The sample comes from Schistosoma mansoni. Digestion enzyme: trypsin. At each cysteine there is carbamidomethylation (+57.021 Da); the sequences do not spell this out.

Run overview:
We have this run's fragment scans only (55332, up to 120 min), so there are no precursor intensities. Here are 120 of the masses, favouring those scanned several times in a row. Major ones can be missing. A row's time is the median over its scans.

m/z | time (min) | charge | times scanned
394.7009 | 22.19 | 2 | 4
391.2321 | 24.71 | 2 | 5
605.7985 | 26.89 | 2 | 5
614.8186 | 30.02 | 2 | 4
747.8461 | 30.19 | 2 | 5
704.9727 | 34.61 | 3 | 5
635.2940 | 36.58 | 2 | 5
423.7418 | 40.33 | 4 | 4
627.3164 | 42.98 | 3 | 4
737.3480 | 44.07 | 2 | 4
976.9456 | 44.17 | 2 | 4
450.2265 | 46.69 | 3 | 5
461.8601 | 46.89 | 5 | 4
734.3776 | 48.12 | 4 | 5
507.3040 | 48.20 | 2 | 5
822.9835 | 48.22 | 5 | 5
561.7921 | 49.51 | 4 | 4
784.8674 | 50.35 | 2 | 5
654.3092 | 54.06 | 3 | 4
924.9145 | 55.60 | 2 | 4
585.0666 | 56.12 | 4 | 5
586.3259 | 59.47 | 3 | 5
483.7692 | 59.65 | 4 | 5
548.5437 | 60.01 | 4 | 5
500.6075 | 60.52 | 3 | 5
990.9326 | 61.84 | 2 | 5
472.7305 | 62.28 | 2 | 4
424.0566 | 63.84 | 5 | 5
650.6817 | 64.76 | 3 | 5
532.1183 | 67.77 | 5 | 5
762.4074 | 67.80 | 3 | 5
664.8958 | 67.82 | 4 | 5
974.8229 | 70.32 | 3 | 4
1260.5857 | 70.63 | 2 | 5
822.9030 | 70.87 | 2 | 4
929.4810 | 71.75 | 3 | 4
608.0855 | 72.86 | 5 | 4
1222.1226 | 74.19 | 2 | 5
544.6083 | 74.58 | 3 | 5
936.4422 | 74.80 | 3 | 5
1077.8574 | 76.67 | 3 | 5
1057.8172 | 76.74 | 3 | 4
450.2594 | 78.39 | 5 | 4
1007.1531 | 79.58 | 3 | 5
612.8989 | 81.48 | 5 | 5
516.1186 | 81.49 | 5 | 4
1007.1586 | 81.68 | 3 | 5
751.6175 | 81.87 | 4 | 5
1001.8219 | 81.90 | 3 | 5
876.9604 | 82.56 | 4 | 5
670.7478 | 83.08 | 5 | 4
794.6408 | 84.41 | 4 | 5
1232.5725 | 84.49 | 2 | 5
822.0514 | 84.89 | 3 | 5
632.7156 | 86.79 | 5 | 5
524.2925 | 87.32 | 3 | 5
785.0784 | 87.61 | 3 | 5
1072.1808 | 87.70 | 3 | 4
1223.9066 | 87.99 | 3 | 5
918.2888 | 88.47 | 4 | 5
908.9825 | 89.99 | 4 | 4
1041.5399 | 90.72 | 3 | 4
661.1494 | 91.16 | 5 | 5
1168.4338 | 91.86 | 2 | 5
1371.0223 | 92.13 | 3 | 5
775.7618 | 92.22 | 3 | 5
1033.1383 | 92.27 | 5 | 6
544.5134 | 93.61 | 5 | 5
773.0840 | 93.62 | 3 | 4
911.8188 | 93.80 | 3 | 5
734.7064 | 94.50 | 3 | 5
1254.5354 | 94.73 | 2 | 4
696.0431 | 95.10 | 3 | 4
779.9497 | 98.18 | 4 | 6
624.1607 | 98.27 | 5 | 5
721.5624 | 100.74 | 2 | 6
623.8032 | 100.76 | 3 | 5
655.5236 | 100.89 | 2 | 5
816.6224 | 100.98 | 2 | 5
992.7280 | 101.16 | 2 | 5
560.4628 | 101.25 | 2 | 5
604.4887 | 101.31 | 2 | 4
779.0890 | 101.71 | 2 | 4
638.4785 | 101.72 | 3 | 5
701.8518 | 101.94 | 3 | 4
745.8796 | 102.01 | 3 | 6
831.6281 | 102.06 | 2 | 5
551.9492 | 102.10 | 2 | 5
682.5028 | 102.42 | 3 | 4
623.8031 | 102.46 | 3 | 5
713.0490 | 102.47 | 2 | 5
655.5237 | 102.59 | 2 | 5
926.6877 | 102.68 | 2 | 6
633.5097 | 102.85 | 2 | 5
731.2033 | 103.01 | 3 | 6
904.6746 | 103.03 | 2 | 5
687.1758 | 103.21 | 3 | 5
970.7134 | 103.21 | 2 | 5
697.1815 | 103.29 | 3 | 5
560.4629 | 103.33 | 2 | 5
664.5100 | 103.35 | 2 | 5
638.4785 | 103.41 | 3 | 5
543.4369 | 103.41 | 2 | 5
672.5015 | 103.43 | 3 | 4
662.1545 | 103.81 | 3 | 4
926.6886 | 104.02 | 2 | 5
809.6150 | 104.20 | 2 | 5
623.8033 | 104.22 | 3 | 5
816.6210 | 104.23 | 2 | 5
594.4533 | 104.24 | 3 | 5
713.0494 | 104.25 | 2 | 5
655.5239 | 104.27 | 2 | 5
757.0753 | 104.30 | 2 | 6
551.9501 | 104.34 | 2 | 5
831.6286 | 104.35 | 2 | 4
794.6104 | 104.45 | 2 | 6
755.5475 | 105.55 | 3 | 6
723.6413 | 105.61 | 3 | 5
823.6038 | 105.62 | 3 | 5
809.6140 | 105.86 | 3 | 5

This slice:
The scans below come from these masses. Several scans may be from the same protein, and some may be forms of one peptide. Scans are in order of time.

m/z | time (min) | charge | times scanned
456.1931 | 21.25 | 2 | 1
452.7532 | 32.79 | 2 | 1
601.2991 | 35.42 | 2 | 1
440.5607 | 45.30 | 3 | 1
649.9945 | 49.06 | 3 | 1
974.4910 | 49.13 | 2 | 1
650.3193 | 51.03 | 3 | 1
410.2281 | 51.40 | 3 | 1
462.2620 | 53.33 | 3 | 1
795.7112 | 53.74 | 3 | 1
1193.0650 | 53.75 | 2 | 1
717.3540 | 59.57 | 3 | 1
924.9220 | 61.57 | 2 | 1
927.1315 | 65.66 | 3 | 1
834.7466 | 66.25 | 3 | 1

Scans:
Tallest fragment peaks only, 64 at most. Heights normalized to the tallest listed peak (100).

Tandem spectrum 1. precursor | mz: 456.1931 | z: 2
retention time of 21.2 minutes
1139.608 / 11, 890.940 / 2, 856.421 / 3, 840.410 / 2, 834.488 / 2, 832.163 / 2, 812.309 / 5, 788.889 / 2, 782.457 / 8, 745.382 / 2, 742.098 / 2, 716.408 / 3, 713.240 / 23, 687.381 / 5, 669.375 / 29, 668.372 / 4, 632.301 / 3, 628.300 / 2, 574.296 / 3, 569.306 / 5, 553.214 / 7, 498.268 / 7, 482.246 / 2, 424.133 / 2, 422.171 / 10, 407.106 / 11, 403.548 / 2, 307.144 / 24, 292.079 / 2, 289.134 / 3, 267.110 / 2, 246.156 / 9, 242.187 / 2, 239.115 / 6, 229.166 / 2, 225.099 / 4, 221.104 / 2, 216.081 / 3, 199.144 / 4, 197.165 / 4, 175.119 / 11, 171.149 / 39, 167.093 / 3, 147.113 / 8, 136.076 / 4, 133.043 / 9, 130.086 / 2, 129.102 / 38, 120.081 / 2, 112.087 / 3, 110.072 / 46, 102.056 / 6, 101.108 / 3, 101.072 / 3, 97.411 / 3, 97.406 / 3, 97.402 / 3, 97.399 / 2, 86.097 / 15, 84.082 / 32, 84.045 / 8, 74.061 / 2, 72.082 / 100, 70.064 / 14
Suggested sequence: VVCMDCK
Match probability: 99%
Runners-up: -
From: Succinate--CoA ligase [ADP-forming] subunit beta, mitochondrial (A0A3Q0KS94)
Assignments:
- imm V, 72.082
- imm K-NH3, 84.082
- imm K, 101.108
- y1-H2O, 129.102
- y1-NH3, 130.086
- imm C(cam), 133.043
- y1, 147.113
- a2, 171.149
- b2, 199.144
- y2-H2O, 289.134
- y2, 307.144
- CMD internal, 407.106
- y3, 422.171
- y4, 553.214
- y5, 713.240
- y6, 812.309

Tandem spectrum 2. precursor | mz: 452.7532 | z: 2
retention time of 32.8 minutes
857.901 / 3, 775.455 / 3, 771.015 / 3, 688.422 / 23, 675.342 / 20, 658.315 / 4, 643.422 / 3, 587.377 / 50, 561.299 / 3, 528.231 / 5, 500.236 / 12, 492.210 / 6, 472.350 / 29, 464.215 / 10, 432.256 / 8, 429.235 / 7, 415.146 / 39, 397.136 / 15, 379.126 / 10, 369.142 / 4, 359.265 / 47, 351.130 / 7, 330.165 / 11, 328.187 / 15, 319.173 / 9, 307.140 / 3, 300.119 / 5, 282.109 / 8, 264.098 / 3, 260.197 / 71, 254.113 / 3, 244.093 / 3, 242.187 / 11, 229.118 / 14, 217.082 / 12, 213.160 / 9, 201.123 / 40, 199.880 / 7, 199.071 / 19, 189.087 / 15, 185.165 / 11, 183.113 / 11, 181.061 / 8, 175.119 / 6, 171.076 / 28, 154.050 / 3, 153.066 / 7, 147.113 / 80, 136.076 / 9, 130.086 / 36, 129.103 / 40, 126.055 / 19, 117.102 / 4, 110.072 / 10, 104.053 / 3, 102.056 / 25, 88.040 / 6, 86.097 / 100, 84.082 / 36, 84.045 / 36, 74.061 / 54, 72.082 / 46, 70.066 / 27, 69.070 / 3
Suggested sequence: ESTDIVLK
Match probability: 99%
Runners-up: -
From: Succinate--CoA ligase [ADP-forming] subunit beta, mitochondrial (A0A3Q0KS94)
Assignments:
- imm V, 72.082
- imm T, 74.061
- imm E-H2O, 84.045
- imm K-NH3, 84.082
- imm L/I, 86.097
- imm D, 88.040
- a1, 102.056
- y1-H2O, 129.103
- y1-NH3, 130.086
- y1, 147.113
- IV-CO internal, 185.165
- a2, 189.087
- b2-H2O, 199.071
- DI-CO internal, 201.123
- IV internal, 213.160
- b2, 217.082
- DI internal, 229.118
- y2-H2O, 242.187
- y2, 260.197
- b3-H2O, 300.119
- DIV internal, 328.187
- TDI internal, 330.165
- y3, 359.265
- b4-H2O, 415.146
- TDIV internal, 429.235
- y4, 472.350
- b5-H2O, 528.231
- y5, 587.377
- y6, 688.422
- y7, 775.455

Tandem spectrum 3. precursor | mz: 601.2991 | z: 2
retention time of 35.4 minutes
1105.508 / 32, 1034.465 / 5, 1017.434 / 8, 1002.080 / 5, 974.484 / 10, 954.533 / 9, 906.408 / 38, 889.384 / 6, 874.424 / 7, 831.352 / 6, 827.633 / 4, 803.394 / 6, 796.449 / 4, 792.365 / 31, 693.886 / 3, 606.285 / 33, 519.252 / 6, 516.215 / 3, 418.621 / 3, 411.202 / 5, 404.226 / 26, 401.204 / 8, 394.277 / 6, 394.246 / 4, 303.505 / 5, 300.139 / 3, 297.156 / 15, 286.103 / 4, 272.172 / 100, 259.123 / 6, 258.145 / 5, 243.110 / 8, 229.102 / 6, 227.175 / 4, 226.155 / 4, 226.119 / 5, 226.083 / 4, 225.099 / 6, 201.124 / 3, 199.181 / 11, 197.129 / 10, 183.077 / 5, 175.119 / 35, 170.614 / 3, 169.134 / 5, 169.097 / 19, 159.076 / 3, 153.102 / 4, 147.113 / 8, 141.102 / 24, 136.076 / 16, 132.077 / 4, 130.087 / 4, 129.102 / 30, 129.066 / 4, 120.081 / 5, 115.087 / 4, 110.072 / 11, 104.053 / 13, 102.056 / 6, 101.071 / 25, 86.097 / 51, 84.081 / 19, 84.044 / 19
Suggested sequence: VPMASESIDPR
Match probability: 55%
Runners-up: -
From: Ig-like domain-containing protein (A0A3Q0KL98), if the peptide is right
Assignments:
- imm E-H2O, 84.044
- imm L/I, 86.097
- imm E, 102.056
- imm M, 104.053
- a2, 169.134
- y1, 175.119
- b2, 197.129
- y2, 272.172
- PMA internal, 300.139
- PMASE internal, 516.215
- y7, 803.394
- y8, 874.424

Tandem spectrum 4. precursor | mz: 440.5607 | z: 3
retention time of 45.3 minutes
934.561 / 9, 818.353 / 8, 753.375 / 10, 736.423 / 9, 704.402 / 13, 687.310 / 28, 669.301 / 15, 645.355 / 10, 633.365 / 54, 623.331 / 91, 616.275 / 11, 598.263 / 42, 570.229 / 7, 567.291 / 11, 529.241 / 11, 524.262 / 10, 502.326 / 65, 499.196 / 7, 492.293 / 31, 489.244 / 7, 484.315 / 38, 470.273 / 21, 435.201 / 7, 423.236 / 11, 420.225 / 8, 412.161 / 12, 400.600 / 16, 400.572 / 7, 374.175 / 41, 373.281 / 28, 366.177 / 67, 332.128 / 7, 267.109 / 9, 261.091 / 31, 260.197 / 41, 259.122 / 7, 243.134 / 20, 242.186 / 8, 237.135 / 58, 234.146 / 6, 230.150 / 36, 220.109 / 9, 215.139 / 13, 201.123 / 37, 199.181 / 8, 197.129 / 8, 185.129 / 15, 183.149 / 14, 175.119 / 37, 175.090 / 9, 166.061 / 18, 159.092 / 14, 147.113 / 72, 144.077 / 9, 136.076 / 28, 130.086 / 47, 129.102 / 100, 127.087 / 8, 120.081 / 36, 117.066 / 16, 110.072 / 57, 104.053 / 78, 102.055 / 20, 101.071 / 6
Suggested sequence: VHEYSAMELLK
Match probability: 99%
Runners-up: -
From: Succinate--CoA ligase [ADP-forming] subunit beta, mitochondrial (A0A3Q0KS94)
Assignments:
- imm E, 102.055
- imm M, 104.053
- imm H, 110.072
- y1-H2O, 129.102
- y1-NH3, 130.086
- imm Y, 136.076
- y1, 147.113
- EL-CO internal, 215.139
- b2, 237.135
- y2-H2O, 242.186
- EL internal, 243.134
- y2, 260.197
- ME internal, 261.091
- HE internal, 267.109
- AME internal, 332.128
- b3, 366.177
- y3, 373.281
- MEL internal, 374.175
- y4-H2O, 484.315
- y4, 502.326
- b4, 529.241
- b5-H2O, 598.263
- b5, 616.275
- y5, 633.365
- b6-H2O, 669.301
- b6, 687.310
- y6, 704.402
- b7, 818.353

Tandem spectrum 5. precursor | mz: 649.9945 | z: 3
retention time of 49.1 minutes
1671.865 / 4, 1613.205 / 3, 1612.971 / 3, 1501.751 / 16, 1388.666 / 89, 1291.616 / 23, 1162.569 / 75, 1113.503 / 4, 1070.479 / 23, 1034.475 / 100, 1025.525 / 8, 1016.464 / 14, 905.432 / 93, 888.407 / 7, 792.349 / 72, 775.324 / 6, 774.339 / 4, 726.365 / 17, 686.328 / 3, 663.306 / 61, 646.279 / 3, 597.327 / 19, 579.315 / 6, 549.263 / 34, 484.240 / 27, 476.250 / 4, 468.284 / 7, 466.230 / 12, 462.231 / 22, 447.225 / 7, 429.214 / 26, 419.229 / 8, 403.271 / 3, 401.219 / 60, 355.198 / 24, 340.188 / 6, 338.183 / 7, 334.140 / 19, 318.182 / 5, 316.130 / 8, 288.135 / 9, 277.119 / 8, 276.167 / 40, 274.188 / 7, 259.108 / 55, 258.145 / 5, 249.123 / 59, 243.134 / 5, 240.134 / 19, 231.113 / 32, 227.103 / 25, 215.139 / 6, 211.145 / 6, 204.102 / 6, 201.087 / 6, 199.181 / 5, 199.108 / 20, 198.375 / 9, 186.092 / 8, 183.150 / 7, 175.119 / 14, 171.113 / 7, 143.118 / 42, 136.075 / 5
Suggested sequence: EFGILPEKELENSGETR
Match probability: 99%
Runners-up: -
From: Succinate--CoA ligase [ADP-forming] subunit beta, mitochondrial (A0A3Q0KS94)
Assignments:
- GI-CO internal, 143.118
- GI internal, 171.113
- y1, 175.119
- LP-CO internal, 183.150
- PE-CO internal, 199.108
- LP internal, 211.145
- EL-CO internal, 215.139
- PE internal, 227.103
- EK-H2O internal, 240.134
- EL internal, 243.134
- a2, 249.123
- EK internal, 258.145
- b2-H2O, 259.108
- y2, 276.167
- b2, 277.119
- b3-H2O, 316.130
- FGI internal, 318.182
- b3, 334.140
- LPE internal, 340.188
- PEK internal, 355.198
- a4, 419.229
- b4-H2O, 429.214
- b4, 447.225
- y4, 462.231
- LPEK internal, 468.284
- PEKE internal, 484.240
- y5, 549.263
- PEKEL internal, 597.327
- y6-NH3, 646.279
- y6, 663.306
- y12-NH3^2, 686.328
- PEKELE internal, 726.365
- y7-H2O, 774.339
- y7-NH3, 775.324
- y7, 792.349
- y8-NH3, 888.407
- y8, 905.432
- y9-H2O, 1016.464
- b9-H2O, 1025.525
- y9, 1034.475
- y10, 1162.569
- y11, 1291.616
- y12, 1388.666
- y13, 1501.751
- y15, 1671.865

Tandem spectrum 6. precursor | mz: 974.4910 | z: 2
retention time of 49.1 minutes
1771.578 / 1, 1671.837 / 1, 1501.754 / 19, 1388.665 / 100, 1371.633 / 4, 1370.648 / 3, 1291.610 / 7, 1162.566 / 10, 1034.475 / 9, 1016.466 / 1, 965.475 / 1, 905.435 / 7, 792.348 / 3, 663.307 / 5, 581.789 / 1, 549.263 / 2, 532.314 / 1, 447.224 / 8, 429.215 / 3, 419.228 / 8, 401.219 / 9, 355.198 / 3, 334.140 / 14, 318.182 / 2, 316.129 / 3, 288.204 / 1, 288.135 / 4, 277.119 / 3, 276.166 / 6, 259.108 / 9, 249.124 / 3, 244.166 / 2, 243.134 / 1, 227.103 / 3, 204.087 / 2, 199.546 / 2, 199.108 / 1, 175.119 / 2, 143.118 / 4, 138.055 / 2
Same neutral mass as scan 5, in a different charge state and at about the same time. Shared peaks include scan 5's y6, y7, y8, y9, y10, y11, y12 and y13.
Suggested sequence: EFGILPEKELENSGETR
Match probability: 99%
Runners-up: -
From: Succinate--CoA ligase [ADP-forming] subunit beta, mitochondrial (A0A3Q0KS94)
Assignments:
- y1, 175.119
- PE-CO internal, 199.108
- PE internal, 227.103
- EL internal, 243.134
- a2, 249.124
- b2-H2O, 259.108
- y2, 276.166
- b2, 277.119
- b3-H2O, 316.129
- FGI internal, 318.182
- b3, 334.140
- PEK internal, 355.198
- a4, 419.228
- b4-H2O, 429.215
- b4, 447.224
- y5, 549.263
- y10^2, 581.789
- y6, 663.307
- y7, 792.348
- y8, 905.435
- prec-H2O^2, 965.475
- y9-H2O, 1016.466
- y9, 1034.475
- y10, 1162.566
- y11, 1291.610
- y12-H2O, 1370.648
- y12-NH3, 1371.633
- y12, 1388.665
- y13, 1501.754

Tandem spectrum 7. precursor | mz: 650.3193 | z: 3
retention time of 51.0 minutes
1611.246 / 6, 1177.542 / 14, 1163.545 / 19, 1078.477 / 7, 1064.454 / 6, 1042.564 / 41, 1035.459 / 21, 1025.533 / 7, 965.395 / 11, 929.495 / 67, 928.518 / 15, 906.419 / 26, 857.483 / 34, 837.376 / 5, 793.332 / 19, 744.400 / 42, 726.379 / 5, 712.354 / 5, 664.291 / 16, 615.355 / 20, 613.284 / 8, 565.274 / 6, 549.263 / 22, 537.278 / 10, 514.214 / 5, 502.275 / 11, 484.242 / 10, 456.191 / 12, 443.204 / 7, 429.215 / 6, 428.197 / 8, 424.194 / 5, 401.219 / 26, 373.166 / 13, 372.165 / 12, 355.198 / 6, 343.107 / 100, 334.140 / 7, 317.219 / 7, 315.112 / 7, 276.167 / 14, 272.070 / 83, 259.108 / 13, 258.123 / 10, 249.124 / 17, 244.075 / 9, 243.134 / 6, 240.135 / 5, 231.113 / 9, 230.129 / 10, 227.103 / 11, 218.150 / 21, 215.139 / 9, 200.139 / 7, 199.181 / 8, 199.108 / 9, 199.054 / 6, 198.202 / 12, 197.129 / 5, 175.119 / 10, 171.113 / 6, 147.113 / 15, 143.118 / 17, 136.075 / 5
Relative to scan 6, the neutral mass is about 0.97 Da heavier. Recurring here: that scan's b3, y1, y2 and y5. Moved by the same mass: scan 6's y6 to 664.291, y7 to 793.332, y8 to 906.419, y9 to 1035.459, y10 to 1163.545.
Suggested sequence: EFGILPEKELEN(+0.98)SGETR
Match probability: 99%
Runners-up: -
From: Succinate--CoA ligase [ADP-forming] subunit beta, mitochondrial (A0A3Q0KS94)
Assignments:
- y1, 175.119
- a2, 249.124
- b2-H2O, 259.108
- y2, 276.167
- b3, 334.140
- b4-H2O, 429.215
- y5, 549.263
- y6, 664.291
- y7, 793.332
- y8, 906.419
- b9-H2O, 1025.533
- y9, 1035.459
- y10, 1163.545

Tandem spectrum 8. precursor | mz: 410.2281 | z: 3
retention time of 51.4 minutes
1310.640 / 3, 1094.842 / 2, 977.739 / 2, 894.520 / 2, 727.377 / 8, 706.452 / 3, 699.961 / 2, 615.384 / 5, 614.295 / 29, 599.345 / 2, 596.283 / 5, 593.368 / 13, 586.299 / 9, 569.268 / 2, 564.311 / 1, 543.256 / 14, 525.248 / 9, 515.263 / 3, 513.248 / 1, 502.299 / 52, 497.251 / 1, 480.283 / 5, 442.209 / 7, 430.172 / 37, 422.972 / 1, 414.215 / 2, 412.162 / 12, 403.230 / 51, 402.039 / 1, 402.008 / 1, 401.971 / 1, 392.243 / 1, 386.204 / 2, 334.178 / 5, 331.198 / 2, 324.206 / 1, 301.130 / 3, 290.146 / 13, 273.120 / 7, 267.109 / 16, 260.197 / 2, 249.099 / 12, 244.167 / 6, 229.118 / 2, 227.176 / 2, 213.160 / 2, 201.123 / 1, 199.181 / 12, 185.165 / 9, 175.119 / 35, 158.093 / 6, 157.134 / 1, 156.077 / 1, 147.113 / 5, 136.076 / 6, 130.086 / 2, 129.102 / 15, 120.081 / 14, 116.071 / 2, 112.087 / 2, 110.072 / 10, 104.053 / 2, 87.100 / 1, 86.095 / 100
Suggested sequence: EHYLAIVLDR
Match probability: 99%
Runners-up: -
From: Succinate--CoA ligase [ADP-forming] subunit beta, mitochondrial (A0A3Q0KS94)
Assignments:
- imm L/I, 86.095
- imm L/I isotope, 87.100
- imm H, 110.072
- imm R-NH3, 112.087
- imm Y, 136.076
- y1-NH3, 158.093
- y1, 175.119
- IV-CO internal, 185.165
- LD-CO internal, 201.123
- IV internal, 213.160
- LD internal, 229.118
- b2-H2O, 249.099
- b2, 267.109
- y2-NH3, 273.120
- y2, 290.146
- HY internal, 301.130
- y3-NH3, 386.204
- y3, 403.230
- b3-H2O, 412.162
- HYL internal, 414.215
- b3, 430.172
- y4, 502.299
- a4, 515.263
- b4-H2O, 525.248
- b4, 543.256
- a5, 586.299
- b5-H2O, 596.283
- b5, 614.295
- y5, 615.384
- b6, 727.377

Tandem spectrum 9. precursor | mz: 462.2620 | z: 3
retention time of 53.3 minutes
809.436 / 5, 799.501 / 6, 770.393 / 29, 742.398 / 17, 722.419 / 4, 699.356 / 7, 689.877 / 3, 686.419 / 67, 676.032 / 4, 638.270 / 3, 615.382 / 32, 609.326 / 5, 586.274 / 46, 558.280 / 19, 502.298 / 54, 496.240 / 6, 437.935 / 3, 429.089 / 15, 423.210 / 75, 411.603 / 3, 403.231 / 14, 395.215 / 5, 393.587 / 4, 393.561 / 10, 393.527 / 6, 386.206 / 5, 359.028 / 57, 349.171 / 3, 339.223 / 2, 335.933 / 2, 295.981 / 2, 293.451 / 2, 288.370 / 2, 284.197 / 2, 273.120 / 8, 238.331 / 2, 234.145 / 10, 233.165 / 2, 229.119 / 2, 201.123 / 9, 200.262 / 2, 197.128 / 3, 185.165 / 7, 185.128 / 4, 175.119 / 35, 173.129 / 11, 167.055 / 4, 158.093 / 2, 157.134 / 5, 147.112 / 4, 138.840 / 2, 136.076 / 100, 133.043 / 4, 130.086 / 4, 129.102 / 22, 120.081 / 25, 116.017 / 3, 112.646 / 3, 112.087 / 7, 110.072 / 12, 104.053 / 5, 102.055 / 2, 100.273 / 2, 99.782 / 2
Compared with scan 8, this peptide measures about 156.10 Da heavier. Shared peaks include scan 8's y1, y3, y4 and y5. Moved by the same mass: that scan's b2 to 423.210 (b3 here), b3 to 586.274 (b4 here), b4 to 699.356 (b5 here), b5 to 770.393 (b6 here).
Suggested sequence: REHYLAIVLDR
Match probability: 99%
Runners-up: -
From: Succinate--CoA ligase [ADP-forming] subunit beta, mitochondrial (A0A3Q0KS94)
Assignments:
- imm E, 102.055
- imm H, 110.072
- imm R-NH3, 112.087
- imm Y, 136.076
- LA-CO internal, 157.134
- y1-NH3, 158.093
- y1, 175.119
- LA internal, 185.128
- LD-CO internal, 201.123
- LD internal, 229.119
- y2-NH3, 273.120
- AIV internal, 284.197
- y3-NH3, 386.206
- a3, 395.215
- y3, 403.231
- b3, 423.210
- y4, 502.298
- a4, 558.280
- b4, 586.274
- y5, 615.382
- y6, 686.419
- b5, 699.356
- a6, 742.398
- b6, 770.393
- y7, 799.501

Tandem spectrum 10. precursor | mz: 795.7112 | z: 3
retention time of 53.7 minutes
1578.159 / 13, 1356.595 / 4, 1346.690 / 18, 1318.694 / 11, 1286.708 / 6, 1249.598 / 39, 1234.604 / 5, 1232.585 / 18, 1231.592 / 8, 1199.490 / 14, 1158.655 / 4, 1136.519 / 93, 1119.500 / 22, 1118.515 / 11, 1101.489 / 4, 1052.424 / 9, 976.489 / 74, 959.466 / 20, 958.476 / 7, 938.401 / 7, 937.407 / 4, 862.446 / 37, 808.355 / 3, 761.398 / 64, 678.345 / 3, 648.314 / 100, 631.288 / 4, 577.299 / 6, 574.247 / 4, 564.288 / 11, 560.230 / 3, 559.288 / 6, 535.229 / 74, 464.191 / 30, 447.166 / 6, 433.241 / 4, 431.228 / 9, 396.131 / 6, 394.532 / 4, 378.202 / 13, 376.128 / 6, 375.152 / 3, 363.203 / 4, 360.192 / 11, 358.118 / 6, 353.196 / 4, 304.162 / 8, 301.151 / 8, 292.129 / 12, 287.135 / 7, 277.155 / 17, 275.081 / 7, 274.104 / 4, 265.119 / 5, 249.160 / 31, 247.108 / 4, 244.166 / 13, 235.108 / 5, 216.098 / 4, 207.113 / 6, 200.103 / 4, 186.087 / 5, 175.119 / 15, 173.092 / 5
Suggested sequence: IYTAQTGDTGQLCNTLLACER
Match probability: 99%
Runners-up: -
From: Succinate--CoA ligase [ADP-forming] subunit beta, mitochondrial (A0A3Q0KS94)
Assignments:
- TA internal, 173.092
- y1, 175.119
- GQ internal, 186.087
- AQ internal, 200.103
- NT internal, 216.098
- YT-H2O internal, 247.108
- a2, 249.160
- YT internal, 265.119
- TGD internal, 274.104
- CN internal, 275.081
- b2, 277.155
- y2-NH3, 287.135
- TAQ internal, 301.151
- y2, 304.162
- CNT-H2O internal, 358.118
- b3-H2O, 360.192
- TGDT internal, 375.152
- CNT internal, 376.128
- b3, 378.202
- b4-H2O, 431.228
- y3-NH3, 447.166
- y3, 464.191
- y4, 535.229
- b5-H2O, 559.288
- b5, 577.299
- y5-NH3, 631.288
- y5, 648.314
- b6, 678.345
- y6, 761.398
- y7, 862.446
- y8-H2O, 958.476
- y8-NH3, 959.466
- y8, 976.489
- b11-H2O, 1118.515
- b11-NH3, 1119.500
- b11, 1136.519
- b12-H2O, 1231.592
- b12-NH3, 1232.585
- b12, 1249.598

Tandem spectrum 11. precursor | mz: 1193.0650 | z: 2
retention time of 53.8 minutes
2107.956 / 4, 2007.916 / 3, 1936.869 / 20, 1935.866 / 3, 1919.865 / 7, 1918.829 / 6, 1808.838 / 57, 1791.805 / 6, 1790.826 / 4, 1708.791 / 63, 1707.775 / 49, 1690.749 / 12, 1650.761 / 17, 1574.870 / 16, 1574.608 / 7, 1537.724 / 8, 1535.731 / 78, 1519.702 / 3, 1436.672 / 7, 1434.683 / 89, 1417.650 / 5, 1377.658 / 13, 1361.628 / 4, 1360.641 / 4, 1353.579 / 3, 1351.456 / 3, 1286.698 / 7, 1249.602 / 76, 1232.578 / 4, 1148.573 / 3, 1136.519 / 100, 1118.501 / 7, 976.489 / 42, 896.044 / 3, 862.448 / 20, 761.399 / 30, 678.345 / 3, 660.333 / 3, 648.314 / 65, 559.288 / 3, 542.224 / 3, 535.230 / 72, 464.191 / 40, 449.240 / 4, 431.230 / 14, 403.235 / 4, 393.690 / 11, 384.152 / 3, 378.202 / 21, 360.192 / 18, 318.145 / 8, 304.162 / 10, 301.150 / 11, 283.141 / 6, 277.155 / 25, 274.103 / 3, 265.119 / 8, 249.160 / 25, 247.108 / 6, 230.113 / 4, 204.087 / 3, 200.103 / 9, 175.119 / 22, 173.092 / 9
The same neutral mass as scan 10, in a different charge state and at about the same time. Recurring here: scan 10's y1, y2, y3, y4, y5, y6, y7 and y8.
Suggested sequence: IYTAQTGDTGQLCNTLLACER
Match probability: 99%
Runners-up: -
From: Succinate--CoA ligase [ADP-forming] subunit beta, mitochondrial (A0A3Q0KS94)
Assignments:
- TA internal, 173.092
- y1, 175.119
- AQ internal, 200.103
- QT internal, 230.113
- YT-H2O internal, 247.108
- a2, 249.160
- YT internal, 265.119
- TGD internal, 274.103
- b2, 277.155
- TAQ-H2O internal, 283.141
- TAQ internal, 301.150
- y2, 304.162
- b3-H2O, 360.192
- b3, 378.202
- b4-H2O, 431.230
- b4, 449.240
- y3, 464.191
- y4, 535.230
- b5-H2O, 559.288
- y5, 648.314
- b6-H2O, 660.333
- b6, 678.345
- y6, 761.399
- y7, 862.448
- y8, 976.489
- b11-H2O, 1118.501
- b11, 1136.519
- b12-NH3, 1232.578
- b12, 1249.602
- y11-NH3, 1360.641
- y11, 1377.658
- y12-NH3, 1417.650
- y12, 1434.683
- y13, 1535.731
- y14, 1650.761
- y15-NH3, 1690.749
- y15, 1707.775
- y15 isotope, 1708.791
- y16-H2O, 1790.826
- y16-NH3, 1791.805
- y16, 1808.838
- y17-NH3, 1919.865
- y17, 1936.869
- y18, 2007.916

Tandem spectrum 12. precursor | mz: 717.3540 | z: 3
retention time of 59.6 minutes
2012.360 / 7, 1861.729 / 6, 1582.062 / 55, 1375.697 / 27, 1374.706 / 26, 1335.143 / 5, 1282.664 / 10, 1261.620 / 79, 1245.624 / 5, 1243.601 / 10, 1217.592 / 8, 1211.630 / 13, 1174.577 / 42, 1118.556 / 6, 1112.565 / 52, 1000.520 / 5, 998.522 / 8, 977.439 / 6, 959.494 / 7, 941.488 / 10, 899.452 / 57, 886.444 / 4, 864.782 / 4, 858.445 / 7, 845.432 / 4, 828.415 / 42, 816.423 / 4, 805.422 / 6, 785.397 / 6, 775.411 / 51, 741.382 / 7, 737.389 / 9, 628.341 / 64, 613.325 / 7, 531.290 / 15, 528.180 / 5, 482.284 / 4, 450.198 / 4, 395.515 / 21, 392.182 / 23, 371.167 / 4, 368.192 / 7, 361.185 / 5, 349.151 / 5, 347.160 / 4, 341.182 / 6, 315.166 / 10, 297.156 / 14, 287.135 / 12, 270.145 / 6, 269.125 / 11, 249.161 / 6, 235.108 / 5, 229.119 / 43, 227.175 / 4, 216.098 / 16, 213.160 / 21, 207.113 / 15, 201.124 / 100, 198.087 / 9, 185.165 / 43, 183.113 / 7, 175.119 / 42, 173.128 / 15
Suggested sequence: IVYSM(+15.99)EEAVNVASQMLGHR
Match probability: 99%
Runners-up: -
From: Succinate--CoA ligase [ADP-forming] subunit beta, mitochondrial (A0A3Q0KS94)
Assignments:
- y1, 175.119
- a2, 185.165
- b2, 213.160
- ASQ-H2O internal, 269.125
- ASQ internal, 287.135
- y4, 482.284
- y5, 613.325
- y6, 741.382
- y7, 828.415
- y8, 899.452
- y9, 998.522
- y10, 1112.565
- y11, 1211.630
- y12, 1282.664

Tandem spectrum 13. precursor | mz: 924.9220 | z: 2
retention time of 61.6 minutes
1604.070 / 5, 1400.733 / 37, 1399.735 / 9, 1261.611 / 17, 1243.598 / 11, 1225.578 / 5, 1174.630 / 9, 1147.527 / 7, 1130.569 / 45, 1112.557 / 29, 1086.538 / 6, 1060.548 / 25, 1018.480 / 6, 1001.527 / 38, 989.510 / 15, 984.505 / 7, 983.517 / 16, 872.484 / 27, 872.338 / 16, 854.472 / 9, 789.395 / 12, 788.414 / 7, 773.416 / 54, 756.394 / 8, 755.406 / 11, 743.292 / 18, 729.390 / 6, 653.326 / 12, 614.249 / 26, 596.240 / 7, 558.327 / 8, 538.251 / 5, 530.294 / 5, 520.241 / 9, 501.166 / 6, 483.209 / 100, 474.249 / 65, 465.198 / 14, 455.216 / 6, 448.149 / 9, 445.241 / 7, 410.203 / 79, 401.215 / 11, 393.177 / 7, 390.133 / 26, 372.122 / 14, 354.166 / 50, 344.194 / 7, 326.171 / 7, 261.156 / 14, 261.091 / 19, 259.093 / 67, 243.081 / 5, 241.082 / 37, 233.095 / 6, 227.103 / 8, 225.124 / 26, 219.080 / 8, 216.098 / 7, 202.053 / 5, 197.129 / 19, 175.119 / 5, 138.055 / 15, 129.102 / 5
Suggested sequence: EVLLTNNTNMNDDNNK
Match probability: 25%
Runners-up: -
From: Fmp27_GFWDK domain-containing protein (A0A5K4FEL3), if the peptide is right
Assignments:
- y1-H2O, 129.102
- y2, 261.156
- b10-H2O, 1112.557
- b10, 1130.569

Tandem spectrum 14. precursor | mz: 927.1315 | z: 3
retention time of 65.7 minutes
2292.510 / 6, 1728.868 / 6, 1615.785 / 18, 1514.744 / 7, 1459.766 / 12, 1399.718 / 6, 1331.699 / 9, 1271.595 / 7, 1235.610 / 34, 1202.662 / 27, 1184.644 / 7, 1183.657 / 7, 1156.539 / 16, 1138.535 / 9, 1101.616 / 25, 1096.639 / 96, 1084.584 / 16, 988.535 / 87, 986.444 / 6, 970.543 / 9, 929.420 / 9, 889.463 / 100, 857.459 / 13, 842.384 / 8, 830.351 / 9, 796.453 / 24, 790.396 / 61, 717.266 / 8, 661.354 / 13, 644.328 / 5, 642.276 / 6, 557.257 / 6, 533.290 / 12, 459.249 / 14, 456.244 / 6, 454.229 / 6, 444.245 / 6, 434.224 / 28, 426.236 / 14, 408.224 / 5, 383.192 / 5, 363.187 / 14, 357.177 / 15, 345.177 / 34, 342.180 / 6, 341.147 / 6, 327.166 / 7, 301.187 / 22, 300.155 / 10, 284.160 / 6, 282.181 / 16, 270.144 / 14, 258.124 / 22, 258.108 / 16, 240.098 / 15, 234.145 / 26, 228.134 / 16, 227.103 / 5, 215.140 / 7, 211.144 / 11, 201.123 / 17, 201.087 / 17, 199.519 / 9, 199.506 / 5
Suggested sequence: WAYSPIMTTLTDDTVNLNSANARPK
Match probability: 90%
Runners-up: -
From: Putative cap binding protein (A0A3Q0KDZ2)
Assignments:
- b2, 258.124
- y8, 857.459
- y9, 970.543
- y10, 1084.584
- y11, 1183.657
- y13, 1399.718
- y14, 1514.744
- y15, 1615.785
- y16, 1728.868

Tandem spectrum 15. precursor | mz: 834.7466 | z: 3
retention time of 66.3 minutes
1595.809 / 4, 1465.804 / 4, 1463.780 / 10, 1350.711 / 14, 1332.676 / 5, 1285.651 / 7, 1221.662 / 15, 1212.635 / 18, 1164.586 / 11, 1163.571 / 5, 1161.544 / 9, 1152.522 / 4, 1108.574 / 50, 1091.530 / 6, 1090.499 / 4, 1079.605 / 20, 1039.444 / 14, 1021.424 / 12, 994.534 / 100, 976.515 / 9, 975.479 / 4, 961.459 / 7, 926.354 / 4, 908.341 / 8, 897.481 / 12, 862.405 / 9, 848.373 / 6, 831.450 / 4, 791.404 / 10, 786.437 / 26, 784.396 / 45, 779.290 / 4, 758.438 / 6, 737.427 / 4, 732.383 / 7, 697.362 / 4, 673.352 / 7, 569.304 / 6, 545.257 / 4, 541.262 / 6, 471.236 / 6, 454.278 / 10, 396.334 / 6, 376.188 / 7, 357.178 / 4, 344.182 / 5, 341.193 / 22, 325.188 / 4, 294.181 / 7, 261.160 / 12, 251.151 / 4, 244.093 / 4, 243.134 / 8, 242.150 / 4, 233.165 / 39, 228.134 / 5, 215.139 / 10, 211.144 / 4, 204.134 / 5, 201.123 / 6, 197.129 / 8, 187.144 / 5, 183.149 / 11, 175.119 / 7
Suggested sequence: LFDSSDCTLLEINPISQDIHGK
Match probability: 99%
Runners-up: -
From: Succinate--CoA ligase [ADP-forming] subunit beta, mitochondrial (A0A3Q0KS94)
Assignments:
- PI-CO internal, 183.149
- TL-CO internal, 187.144
- TL-H2O internal, 197.129
- IS internal, 201.123
- y2, 204.134
- PI internal, 211.144
- TL internal, 215.139
- IN internal, 228.134
- a2, 233.165
- LE internal, 243.134
- QD internal, 244.093
- IH internal, 251.151
- b2, 261.160
- INP internal, 325.188
- y3, 341.193
- EIN internal, 357.178
- b3, 376.188
- y4, 454.278
- PISQD internal, 541.262
- y5, 569.304
- y6, 697.362
- y7, 784.396
- y8, 897.481
- b8-H2O, 908.341
- b8, 926.354
- y9-H2O, 976.515
- y9, 994.534
- b9-H2O, 1021.424
- b9, 1039.444
- y10, 1108.574
- b10, 1152.522
- y11, 1221.662
- y12, 1350.711
- y13, 1463.780

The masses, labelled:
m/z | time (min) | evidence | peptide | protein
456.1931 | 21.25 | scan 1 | VVCMDCK | Succinate--CoA ligase [ADP-forming] subunit beta, mitochondrial (A0A3Q0KS94)
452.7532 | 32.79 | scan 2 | ESTDIVLK | Succinate--CoA ligase [ADP-forming] subunit beta, mitochondrial (A0A3Q0KS94)
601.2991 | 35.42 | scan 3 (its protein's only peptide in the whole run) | VPMASESIDPR (uncertain) | Ig-like domain-containing protein (A0A3Q0KL98), if the peptide is right (rests on one peptide)
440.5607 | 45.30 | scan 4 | VHEYSAMELLK | Succinate--CoA ligase [ADP-forming] subunit beta, mitochondrial (A0A3Q0KS94)
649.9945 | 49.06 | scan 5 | EFGILPEKELENSGETR | Succinate--CoA ligase [ADP-forming] subunit beta, mitochondrial (A0A3Q0KS94)
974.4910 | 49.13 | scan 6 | EFGILPEKELENSGETR | Succinate--CoA ligase [ADP-forming] subunit beta, mitochondrial (A0A3Q0KS94)
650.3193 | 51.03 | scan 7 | EFGILPEKELEN(+0.98)SGETR | Succinate--CoA ligase [ADP-forming] subunit beta, mitochondrial (A0A3Q0KS94)
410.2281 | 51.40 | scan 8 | EHYLAIVLDR | Succinate--CoA ligase [ADP-forming] subunit beta, mitochondrial (A0A3Q0KS94)
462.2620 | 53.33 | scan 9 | REHYLAIVLDR | Succinate--CoA ligase [ADP-forming] subunit beta, mitochondrial (A0A3Q0KS94)
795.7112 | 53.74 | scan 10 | IYTAQTGDTGQLCNTLLACER | Succinate--CoA ligase [ADP-forming] subunit beta, mitochondrial (A0A3Q0KS94)
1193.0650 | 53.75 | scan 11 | IYTAQTGDTGQLCNTLLACER | Succinate--CoA ligase [ADP-forming] subunit beta, mitochondrial (A0A3Q0KS94)
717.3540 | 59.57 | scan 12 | IVYSM(+15.99)EEAVNVASQMLGHR | Succinate--CoA ligase [ADP-forming] subunit beta, mitochondrial (A0A3Q0KS94)
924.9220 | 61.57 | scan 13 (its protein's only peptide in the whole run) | EVLLTNNTNMNDDNNK (only a guess) | Fmp27_GFWDK domain-containing protein (A0A5K4FEL3), if the peptide is right (rests on one peptide)
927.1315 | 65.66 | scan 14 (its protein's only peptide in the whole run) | WAYSPIMTTLTDDTVNLNSANARPK | Putative cap binding protein (A0A3Q0KDZ2) (rests on one peptide)
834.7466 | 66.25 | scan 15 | LFDSSDCTLLEINPISQDIHGK | Succinate--CoA ligase [ADP-forming] subunit beta, mitochondrial (A0A3Q0KS94)

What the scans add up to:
- Scans 1, 2, 4, 5, 6, 7, 8, 9, 10, 11, 12 and 15: 9 peptides of Succinate--CoA ligase [ADP-forming] subunit beta, mitochondrial (A0A3Q0KS94). These scans cover residues 24-34, 58-82, 105-144, 149-159 and 228-256 of its 445 residues.